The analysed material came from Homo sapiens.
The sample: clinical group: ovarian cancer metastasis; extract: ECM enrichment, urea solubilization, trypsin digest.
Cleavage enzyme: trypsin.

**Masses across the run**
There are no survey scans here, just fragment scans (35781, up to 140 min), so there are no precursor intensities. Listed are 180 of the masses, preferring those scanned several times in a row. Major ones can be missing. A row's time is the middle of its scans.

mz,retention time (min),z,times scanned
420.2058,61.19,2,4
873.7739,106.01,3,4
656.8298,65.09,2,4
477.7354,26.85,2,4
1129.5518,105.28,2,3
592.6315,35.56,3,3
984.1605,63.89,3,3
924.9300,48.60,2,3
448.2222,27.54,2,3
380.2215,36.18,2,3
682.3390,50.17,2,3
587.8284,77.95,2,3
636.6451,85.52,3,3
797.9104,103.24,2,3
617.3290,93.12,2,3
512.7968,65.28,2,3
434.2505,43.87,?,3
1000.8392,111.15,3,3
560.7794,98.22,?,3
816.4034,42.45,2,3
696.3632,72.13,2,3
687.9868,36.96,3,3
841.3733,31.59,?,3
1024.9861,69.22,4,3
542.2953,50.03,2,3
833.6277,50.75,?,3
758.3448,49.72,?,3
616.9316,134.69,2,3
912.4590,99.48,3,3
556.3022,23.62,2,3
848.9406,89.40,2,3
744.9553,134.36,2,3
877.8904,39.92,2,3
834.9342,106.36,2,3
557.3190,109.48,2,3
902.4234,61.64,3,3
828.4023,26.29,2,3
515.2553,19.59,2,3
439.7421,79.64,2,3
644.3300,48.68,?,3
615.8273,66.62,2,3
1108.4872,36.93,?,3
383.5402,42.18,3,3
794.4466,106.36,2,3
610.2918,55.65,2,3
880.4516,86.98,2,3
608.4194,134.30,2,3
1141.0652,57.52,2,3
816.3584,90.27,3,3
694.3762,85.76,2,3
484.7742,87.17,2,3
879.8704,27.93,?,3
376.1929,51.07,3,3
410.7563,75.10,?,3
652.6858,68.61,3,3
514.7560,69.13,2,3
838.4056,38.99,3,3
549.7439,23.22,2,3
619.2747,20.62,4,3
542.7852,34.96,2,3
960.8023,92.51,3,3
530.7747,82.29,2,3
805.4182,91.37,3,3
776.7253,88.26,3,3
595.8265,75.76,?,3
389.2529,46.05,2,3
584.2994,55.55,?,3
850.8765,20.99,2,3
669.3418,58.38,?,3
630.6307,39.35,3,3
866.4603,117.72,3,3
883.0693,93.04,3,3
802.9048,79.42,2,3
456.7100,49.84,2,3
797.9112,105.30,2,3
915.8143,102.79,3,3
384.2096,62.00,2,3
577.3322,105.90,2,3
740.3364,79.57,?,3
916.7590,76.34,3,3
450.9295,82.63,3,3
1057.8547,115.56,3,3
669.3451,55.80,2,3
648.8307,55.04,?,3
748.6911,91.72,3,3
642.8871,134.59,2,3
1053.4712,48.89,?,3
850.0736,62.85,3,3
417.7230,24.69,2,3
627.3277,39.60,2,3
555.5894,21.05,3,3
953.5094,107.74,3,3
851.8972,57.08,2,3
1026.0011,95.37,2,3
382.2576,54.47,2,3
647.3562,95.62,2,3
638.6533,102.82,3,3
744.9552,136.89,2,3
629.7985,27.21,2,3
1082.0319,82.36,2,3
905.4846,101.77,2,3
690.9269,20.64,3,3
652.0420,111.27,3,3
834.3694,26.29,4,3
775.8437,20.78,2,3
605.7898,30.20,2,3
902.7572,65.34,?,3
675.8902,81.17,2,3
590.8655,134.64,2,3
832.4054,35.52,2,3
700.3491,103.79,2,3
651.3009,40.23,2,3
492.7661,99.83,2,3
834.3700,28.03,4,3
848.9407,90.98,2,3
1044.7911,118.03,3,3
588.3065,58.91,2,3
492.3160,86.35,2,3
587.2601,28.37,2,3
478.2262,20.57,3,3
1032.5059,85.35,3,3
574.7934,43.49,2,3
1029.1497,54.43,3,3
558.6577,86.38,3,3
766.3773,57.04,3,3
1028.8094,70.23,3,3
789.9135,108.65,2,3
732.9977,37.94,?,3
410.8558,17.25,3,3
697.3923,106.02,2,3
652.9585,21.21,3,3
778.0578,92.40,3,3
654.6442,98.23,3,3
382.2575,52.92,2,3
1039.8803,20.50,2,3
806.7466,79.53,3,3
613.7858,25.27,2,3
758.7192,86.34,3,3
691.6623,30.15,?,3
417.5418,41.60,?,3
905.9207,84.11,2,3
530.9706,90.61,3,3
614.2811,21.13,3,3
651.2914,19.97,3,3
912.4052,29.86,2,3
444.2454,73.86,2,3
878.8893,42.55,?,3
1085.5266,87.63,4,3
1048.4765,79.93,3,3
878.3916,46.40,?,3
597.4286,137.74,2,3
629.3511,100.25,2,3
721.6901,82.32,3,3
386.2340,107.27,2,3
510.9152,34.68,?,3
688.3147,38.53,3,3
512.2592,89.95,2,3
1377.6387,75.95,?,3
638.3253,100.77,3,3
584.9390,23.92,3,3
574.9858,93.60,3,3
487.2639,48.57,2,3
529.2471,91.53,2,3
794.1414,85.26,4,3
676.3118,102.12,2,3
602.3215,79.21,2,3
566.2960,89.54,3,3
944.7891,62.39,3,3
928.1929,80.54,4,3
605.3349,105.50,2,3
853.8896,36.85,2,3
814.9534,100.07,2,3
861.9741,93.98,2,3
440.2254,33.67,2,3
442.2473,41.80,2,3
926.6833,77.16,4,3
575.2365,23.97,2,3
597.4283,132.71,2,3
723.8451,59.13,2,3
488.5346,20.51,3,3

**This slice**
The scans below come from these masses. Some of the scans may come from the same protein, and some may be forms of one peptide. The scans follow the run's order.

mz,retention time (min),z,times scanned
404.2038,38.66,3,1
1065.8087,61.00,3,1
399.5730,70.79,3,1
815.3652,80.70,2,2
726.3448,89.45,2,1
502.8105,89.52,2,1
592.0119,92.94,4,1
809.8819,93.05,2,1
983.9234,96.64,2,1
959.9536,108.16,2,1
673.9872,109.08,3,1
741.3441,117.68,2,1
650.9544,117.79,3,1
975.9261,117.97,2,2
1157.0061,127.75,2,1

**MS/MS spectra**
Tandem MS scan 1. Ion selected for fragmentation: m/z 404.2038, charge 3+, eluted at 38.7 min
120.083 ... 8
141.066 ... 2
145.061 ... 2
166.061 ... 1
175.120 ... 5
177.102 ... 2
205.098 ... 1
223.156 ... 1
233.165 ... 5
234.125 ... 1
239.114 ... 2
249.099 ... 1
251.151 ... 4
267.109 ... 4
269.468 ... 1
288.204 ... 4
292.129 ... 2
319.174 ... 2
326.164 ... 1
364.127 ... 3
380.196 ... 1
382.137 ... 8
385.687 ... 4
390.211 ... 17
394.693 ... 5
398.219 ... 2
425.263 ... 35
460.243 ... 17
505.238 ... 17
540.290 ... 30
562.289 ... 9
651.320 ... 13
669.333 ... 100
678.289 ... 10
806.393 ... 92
Labelled peaks: 175.120 y1; 288.204 y2; 425.263 y3; 540.290 y4; 669.333 y5; 806.393 y6; 460.243 y7²⁺; 562.289 y9²⁺; 145.061 b2; 292.129 b3; 651.320 y5-H2O; 326.164 y5-H2O²⁺; 394.693 y6-H2O²⁺; 177.102 int(GF-CO); 205.098 int(GF); 223.156 int(IH-CO); 239.114 int(HE-CO); 249.099 int(HE-H2O); 251.151 int(IH); 267.109 int(HE); 364.127 int(HED-H2O); 380.196 int(IHE); 382.137 int(HED); 398.219 int(FIH); 120.083 F immonium
Potential peptides: {"SGFIHEDHLR": "confident, 99%"}
Protein: Myosin regulatory light polypeptide 9 (MYL9, P24844)

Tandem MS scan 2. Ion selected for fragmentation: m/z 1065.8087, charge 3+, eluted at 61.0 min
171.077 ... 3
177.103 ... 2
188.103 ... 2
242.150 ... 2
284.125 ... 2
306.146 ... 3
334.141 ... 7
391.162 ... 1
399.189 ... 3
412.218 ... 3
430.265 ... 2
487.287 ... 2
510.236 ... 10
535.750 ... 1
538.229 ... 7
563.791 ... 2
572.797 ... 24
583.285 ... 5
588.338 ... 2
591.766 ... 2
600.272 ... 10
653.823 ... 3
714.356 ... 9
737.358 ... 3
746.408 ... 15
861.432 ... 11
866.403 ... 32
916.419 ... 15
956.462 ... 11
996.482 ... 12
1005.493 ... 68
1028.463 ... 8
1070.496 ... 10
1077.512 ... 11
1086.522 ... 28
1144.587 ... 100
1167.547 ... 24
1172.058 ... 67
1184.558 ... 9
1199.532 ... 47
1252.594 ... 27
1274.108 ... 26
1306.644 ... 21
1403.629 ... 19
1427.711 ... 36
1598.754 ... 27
Labelled peaks: nothing assigned
Potential peptides: unassigned

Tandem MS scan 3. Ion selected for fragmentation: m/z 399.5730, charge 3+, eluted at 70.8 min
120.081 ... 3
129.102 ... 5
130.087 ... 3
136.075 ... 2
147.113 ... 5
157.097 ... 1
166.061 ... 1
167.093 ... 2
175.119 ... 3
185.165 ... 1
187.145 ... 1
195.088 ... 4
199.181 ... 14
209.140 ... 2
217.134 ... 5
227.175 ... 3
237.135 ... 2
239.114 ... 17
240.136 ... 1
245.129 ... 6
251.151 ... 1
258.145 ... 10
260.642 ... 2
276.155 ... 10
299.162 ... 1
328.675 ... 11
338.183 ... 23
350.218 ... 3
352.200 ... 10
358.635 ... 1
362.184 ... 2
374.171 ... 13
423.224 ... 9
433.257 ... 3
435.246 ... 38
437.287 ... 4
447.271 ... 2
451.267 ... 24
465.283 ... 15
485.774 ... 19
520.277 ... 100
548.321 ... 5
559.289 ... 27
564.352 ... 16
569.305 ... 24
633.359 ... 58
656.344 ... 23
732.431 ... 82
Labelled peaks: 147.113 y1; 276.155 y2; 423.224 y3; 520.277 y4; 260.642 y4²⁺; 633.359 y5; 732.431 y6; 435.246 y7²⁺; 485.774 y8²⁺; 227.175 b2; 465.283 b4; 564.352 b5; 129.102 y1-H2O; 130.087 y1-NH3; 258.145 y2-H2O; 447.271 b4-H2O; 199.181 a2; 437.287 a4; 209.140 int(HV-CO); 217.134 int(PF-CO); 237.135 int(HV); 239.114 int(TH); 245.129 int(PF); 338.183 int(THV); 350.218 int(HVL); 352.200 int(ITH); 374.171 int(PFE); 451.267 int(ITHV); 120.081 F immonium
Potential peptides: {"LITHVLPFEK": "confident, 99%"}
Protein: All-trans-retinol dehydrogenase [NAD(+)] ADH1B (ADH1B, P00325) (or a close relative)

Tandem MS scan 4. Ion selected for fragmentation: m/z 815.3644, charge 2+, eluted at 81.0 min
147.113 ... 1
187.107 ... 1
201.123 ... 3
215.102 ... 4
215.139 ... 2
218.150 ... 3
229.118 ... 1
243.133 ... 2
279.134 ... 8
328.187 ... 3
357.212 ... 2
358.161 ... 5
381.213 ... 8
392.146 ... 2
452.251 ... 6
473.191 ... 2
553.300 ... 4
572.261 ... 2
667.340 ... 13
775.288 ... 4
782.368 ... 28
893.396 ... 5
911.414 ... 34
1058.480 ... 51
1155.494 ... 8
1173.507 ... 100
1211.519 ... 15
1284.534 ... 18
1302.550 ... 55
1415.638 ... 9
Labelled peaks: 147.113 y1; 218.150 y2; 381.213 y3; 452.251 y4; 553.300 y5; 667.340 y6; 782.368 y7; 911.414 y8; 1058.480 y9; 1173.507 y10; 1302.550 y11; 1415.638 y12; 215.102 b2; 328.187 b3; 572.261 b5; 201.123 y2-NH3; 893.396 y8-H2O; 1155.494 y10-H2O; 1284.534 y11-H2O; 187.107 a2; 215.139 int(LE-CO); 229.118 int(DL); 243.133 int(LE); 358.161 int(DLE); 392.146 int(EDF); 473.191 int(DLED)
Potential peptides: {"VDLEDFEN[+0.9840]NTAYAK": "fairly confident, 95%"}
Protein: Microfibril-associated glycoprotein 4 (MFAP4, P55083)

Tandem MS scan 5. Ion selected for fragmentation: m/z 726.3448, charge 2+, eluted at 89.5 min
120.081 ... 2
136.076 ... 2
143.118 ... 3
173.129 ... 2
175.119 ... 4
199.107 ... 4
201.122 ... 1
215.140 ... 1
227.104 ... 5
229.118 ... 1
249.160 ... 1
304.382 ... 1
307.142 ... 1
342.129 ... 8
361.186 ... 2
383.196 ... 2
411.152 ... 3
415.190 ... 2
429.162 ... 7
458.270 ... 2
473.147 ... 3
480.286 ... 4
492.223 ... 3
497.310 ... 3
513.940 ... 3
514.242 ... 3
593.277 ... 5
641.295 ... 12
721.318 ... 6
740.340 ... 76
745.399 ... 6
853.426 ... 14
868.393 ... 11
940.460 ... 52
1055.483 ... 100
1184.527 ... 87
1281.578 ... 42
Labelled peaks: 175.119 y1; 361.186 y3; 492.223 y4; 593.277 y5; 740.340 y6; 853.426 y7; 940.460 y8; 1055.483 y9; 1184.527 y10; 1281.578 y11; 641.295 y11²⁺; 143.118 a2; 173.129 int(SI-CO); 199.107 int(PE-CO); 201.122 int(SI); 227.104 int(PE); 342.129 int(PED); 429.162 int(PEDS); 120.081 F immonium
Potential peptides: {"GIPEDSIFTMADR": "confident, 99%"}
Protein: Protein AMBP (AMBP, P02760)

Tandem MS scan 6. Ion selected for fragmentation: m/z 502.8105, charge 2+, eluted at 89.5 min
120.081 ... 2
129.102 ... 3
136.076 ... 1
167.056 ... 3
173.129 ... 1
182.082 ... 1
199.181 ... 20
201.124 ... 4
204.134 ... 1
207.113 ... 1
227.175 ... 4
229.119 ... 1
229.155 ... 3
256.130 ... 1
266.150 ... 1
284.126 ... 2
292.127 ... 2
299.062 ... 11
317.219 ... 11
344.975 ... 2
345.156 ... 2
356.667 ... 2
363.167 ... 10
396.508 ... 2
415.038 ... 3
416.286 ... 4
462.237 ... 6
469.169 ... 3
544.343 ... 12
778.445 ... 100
Labelled peaks: 204.134 y2; 317.219 y3; 416.286 y4; 544.343 y6; 778.445 y8; 227.175 b2; 129.102 y1-H2O; 199.181 a2; 173.129 int(IS-CO); 201.124 int(IS); 292.127 int(SFG); 363.167 int(SFGA); 120.081 F immonium
Potential peptides: {"LISFGAVLGK": "confident, 99%"}
Protein: Ammonium transporter Rh type A (RHAG, Q02094) (or a close relative)

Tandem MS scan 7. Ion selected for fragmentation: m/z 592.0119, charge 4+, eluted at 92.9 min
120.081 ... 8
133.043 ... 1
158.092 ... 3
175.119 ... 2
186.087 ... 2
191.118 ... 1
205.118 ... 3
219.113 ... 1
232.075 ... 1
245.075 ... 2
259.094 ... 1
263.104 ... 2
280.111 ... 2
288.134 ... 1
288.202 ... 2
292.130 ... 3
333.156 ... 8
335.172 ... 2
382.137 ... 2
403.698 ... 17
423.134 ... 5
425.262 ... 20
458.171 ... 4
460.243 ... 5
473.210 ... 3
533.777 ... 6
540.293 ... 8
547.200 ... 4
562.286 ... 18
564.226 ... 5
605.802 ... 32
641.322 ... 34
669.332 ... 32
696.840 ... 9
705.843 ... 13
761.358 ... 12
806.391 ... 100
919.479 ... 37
Relative to scan 1, the neutral mass is about 1154.43 Da heavier. The peaks in common include scan 1's y1, y2, y3, y4, y5, y6, y7²⁺ and y9²⁺.
Labelled peaks: 175.119 y1; 288.202 y2; 425.262 y3; 540.293 y4; 669.332 y5; 335.172 y5²⁺; 806.391 y6; 403.698 y6²⁺; 919.479 y7; 460.243 y7²⁺; 533.777 y8²⁺; 562.286 y9²⁺; 605.802 y10²⁺; 641.322 y11²⁺; 705.843 y12²⁺; 186.087 b2; 333.156 b3; 564.226 b5; 696.840 y12-H2O²⁺; 761.358 y13-H2O²⁺; 547.200 b5-NH3; 158.092 a2; 191.118 int(AF-CO); 219.113 int(AF); 232.075 int(AC[+57.0215]); 245.075 int(DE); 259.094 int(EE); 263.104 int(FD); 292.130 int(SGF); 382.137 int(HED); 423.134 int(C[+57.0215]FD); 120.081 F immonium; 133.043 C(cam) immonium
Potential peptides: {"NAFAC[+57.0215]FDEEASGFIHEDHLR": "confident, 99%"}
Protein: Myosin regulatory light polypeptide 9 (MYL9, P24844)

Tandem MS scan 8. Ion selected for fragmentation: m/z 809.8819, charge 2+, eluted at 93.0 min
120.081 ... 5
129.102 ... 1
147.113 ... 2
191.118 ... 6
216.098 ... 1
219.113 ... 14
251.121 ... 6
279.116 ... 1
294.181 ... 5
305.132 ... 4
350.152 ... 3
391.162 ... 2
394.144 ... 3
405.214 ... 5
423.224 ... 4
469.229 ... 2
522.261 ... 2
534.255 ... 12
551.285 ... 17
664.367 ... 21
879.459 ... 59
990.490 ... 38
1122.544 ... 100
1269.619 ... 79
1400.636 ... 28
Labelled peaks: 147.113 y1; 294.181 y2; 423.224 y3; 551.285 y4; 664.367 y5; 879.459 y7; 1122.544 y9; 1269.619 y10; 219.113 b2; 350.152 b3; 129.102 y1-H2O; 405.214 y3-H2O; 534.255 y4-NH3; 990.490 y8-NH3; 191.118 a2; 216.098 int(QS); 251.121 int(MF-CO); 279.116 int(MF); 391.162 int(FDQ); 394.144 int(MFD); 120.081 F immonium
Potential peptides: {"FAMFDQSQIQEFK": "confident, 99%"}
Protein: Myosin regulatory light polypeptide 9 (MYL9, P24844) (or a close relative)

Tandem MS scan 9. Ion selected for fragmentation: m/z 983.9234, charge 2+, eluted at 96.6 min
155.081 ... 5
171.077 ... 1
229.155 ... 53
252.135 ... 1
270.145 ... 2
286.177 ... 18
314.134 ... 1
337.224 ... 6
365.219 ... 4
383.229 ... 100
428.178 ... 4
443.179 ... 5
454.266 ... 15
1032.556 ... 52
Labelled peaks: 229.155 y2; 286.177 y3; 383.229 y4; 454.266 y5; 428.178 b4; 365.219 y4-H2O; 155.081 int(PG); 252.135 int(PGP); 314.134 int(PTD); 443.179 int(PTDE)
Potential peptides: {"NPTDEYLEGM[+15.9949]MSEAPGPI": "tentative, 45%", "NPTDEYLEGMM[+15.9949]SEAPGPI": "tentative, 45%", "something unlisted": "doubtful, 10%"}
Protein: Myosin regulatory light polypeptide 9 (MYL9, P24844)

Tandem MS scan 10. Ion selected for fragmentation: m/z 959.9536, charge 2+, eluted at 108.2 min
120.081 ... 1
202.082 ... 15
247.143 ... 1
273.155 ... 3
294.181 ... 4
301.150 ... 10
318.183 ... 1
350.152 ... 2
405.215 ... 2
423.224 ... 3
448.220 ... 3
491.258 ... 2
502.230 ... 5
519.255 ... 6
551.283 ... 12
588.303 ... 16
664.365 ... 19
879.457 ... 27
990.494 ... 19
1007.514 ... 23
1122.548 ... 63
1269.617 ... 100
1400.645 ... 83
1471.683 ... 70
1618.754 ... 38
Relative to scan 8, this peptide measures about 300.14 Da heavier. Shared peaks include that scan's y2, y3, y4, y5, y7, y9 and y10. Shifted by that mass: scan 8's b2 to 519.255 (b5 here).
Labelled peaks: 294.181 y2; 423.224 y3; 551.283 y4; 664.365 y5; 879.457 y7; 1007.514 y8; 1122.548 y9; 1269.617 y10; 1400.645 y11; 1471.683 y12; 1618.754 y13; 202.082 b2; 301.150 b3; 448.220 b4; 519.255 b5; 405.215 y3-H2O; 990.494 y8-NH3; 502.230 b5-NH3; 273.155 a3; 491.258 a5; 247.143 int(VF); 318.183 int(VFA); 350.152 int(FAM); 120.081 F immonium
Potential peptides: {"SNVFAMFDQSQIQEFK": "confident, 99%"}
Protein: Myosin regulatory light polypeptide 9 (MYL9, P24844) (or a close relative)

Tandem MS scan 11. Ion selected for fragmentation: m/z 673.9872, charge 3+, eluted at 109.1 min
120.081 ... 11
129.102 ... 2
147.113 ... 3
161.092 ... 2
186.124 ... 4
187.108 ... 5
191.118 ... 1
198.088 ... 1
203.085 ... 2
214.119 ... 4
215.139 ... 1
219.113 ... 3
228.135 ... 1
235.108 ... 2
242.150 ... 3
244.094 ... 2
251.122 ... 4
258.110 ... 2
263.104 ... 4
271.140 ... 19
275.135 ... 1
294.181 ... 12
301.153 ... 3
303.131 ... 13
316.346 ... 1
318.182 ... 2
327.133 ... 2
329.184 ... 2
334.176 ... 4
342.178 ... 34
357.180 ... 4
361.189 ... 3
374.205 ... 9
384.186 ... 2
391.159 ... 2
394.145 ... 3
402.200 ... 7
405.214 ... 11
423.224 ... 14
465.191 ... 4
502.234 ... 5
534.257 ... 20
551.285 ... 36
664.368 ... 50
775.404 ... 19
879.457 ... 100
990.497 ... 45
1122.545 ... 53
Relative to scan 10, the neutral mass is about 101.05 Da heavier. The peaks in common include scan 10's y2, y3, y4, y5, y7 and y9. Shifted by that mass: scan 10's b2 to 303.131 (b3 here), b3 to 402.200 (b4 here).
Labelled peaks: 147.113 y1; 294.181 y2; 423.224 y3; 551.285 y4; 664.368 y5; 879.457 y7; 1122.545 y9; 303.131 b3; 402.200 b4; 129.102 y1-H2O; 405.214 y3-H2O; 534.257 y4-NH3; 775.404 y6-NH3; 990.497 y8-NH3; 384.186 b4-H2O; 161.092 a2; 275.135 a3; 374.205 a4; 186.124 int(NV-CO); 191.118 int(FA-CO); 203.085 int(AM); 214.119 int(NV); 219.113 int(FA); 235.108 int(FD-CO); 242.150 int(QI); 244.094 int(DQ); 258.110 int(QE); 263.104 int(FD); 301.153 int(SNV); 318.182 int(VFA); 329.184 int(SQI); 361.189 int(NVF); 391.159 int(FDQ); 394.145 int(MFD); 120.081 F immonium
Potential peptides: {"TSNVFAMFDQSQIQEFK": "confident, 99%"}
Protein: Myosin regulatory light polypeptide 9 (MYL9, P24844) (or a close relative)

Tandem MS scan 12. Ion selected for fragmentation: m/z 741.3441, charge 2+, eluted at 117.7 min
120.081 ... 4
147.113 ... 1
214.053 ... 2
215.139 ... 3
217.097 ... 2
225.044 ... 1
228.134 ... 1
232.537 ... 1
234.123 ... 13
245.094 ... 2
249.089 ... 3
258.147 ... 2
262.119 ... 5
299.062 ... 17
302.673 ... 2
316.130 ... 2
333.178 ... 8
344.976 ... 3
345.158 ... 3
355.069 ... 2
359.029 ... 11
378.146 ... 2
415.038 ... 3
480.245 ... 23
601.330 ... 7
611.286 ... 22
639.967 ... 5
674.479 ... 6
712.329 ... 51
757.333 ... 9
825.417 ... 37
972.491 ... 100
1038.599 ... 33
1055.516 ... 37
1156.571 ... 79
Labelled peaks: 147.113 y1; 333.178 y3; 480.245 y4; 611.286 y5; 712.329 y6; 825.417 y7; 972.491 y8; 262.119 b2; 258.147 y2-H2O; 1156.571 y10-CH4SO; 245.094 b2-NH3; 345.158 b3-H2O; 234.123 a2; 215.139 int(LT); 249.089 int(TM[+15.9949]); 120.081 F immonium
Potential peptides: {"NFTM[+15.9949]FLTMFGEK": "confident, 99%"}
Protein: Myosin regulatory light polypeptide 9 (MYL9, P24844) (or a close relative)

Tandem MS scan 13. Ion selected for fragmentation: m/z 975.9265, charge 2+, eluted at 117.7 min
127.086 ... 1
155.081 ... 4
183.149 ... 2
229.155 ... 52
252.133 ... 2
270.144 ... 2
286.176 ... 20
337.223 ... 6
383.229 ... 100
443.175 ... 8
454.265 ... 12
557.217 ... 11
Labelled peaks: 229.155 y2; 286.176 y3; 383.229 y4; 454.265 y5; 557.217 b5; 127.086 int(PG-CO); 155.081 int(PG); 252.133 int(PGP); 443.175 int(PTDE)
Potential peptides: {"NPTDEYLEGMMSEAPGPI": "fairly confident, 90%"}
Protein: Myosin regulatory light polypeptide 9 (MYL9, P24844)

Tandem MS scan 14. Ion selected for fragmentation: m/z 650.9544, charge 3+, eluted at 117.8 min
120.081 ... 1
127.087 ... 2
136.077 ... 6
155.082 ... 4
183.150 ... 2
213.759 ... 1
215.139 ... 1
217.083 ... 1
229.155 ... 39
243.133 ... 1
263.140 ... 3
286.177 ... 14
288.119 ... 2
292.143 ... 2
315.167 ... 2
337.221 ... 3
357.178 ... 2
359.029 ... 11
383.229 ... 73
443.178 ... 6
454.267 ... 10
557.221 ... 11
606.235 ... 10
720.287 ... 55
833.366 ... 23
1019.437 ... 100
The same neutral mass as scan 13, at another charge and at about the same time. Shared peaks include scan 13's b5, y2, y3, y4 and y5.
Labelled peaks: 229.155 y2; 286.177 y3; 383.229 y4; 454.267 y5; 557.221 b5; 720.287 b6; 833.366 b7; 1019.437 b9; 127.087 int(PG-CO); 155.082 int(PG); 215.139 int(LE-CO); 217.083 int(TD); 243.133 int(LE); 288.119 int(SEA); 443.178 int(PTDE); 136.077 Y immonium
Potential peptides: {"NPTDEYLEGMMSEAPGPI": "fairly confident, 90%"}
Protein: Myosin regulatory light polypeptide 9 (MYL9, P24844)

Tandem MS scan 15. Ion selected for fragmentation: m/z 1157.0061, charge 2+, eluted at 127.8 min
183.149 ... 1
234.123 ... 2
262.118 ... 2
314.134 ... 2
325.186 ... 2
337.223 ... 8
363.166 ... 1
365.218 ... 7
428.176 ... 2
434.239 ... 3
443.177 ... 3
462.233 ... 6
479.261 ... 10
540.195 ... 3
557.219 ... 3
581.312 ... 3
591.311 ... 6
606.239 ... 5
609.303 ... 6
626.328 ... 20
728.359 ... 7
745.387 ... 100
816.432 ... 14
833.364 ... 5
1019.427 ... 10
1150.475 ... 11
Compared with scan 14, the neutral mass is about 362.16 Da heavier. The peaks in common include that scan's b5, b7 and b9. Shifted by that mass: that scan's y2 to 591.311 (y5 here), y4 to 745.387 (y7 here).
Labelled peaks: 591.311 y5; 745.387 y7; 428.176 b4; 557.219 b5; 833.364 b7; 1019.427 b9; 1150.475 b10; 363.166 y3-H2O; 728.359 y7-NH3; 540.195 b5-NH3; 234.123 int(NF-CO); 262.118 int(NF); 314.134 int(PTD); 325.186 int(PIN); 365.218 int(PGPI); 443.177 int(PTDE); 479.261 int(PGPIN); 606.239 int(PTDEY); 626.328 int(PGPINF)
Potential peptides: {"NPTDEYLEGMMSEAPGPINFT": "fairly confident, 90%"}
Protein: Myosin regulatory light polypeptide 9 (MYL9, P24844)

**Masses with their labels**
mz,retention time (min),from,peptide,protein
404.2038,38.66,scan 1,SGFIHEDHLR,MYL9
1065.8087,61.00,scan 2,unassigned,-
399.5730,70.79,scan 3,LITHVLPFEK,ADH1B (or a close relative)
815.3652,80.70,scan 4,VDLEDFEN[+0.9840]NTAYAK,MFAP4
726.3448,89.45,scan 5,GIPEDSIFTMADR,AMBP
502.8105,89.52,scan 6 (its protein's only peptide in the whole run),LISFGAVLGK,RHAG (or a close relative) (rests on one peptide)
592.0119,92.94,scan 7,NAFAC[+57.0215]FDEEASGFIHEDHLR,MYL9
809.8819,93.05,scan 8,FAMFDQSQIQEFK,MYL9 (or a close relative)
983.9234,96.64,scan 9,NPTDEYLEGM[+15.9949]MSEAPGPI (site uncertain),MYL9
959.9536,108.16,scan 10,SNVFAMFDQSQIQEFK,MYL9 (or a close relative)
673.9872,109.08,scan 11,TSNVFAMFDQSQIQEFK,MYL9 (or a close relative)
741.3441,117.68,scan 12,NFTM[+15.9949]FLTMFGEK,MYL9 (or a close relative)
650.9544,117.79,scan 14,NPTDEYLEGMMSEAPGPI,MYL9
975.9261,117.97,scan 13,NPTDEYLEGMMSEAPGPI,MYL9
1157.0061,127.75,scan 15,NPTDEYLEGMMSEAPGPINFT,MYL9

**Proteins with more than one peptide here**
- Scans 1, 7, 8, 9, 10, 11, 12, 13, 14 and 15: 8 peptides of Myosin regulatory light polypeptide 9 (MYL9, P24844). These scans cover residues 19-35, 64-93 and 105-124 of its 172 residues. 4 of the peptides could also come from a close relative.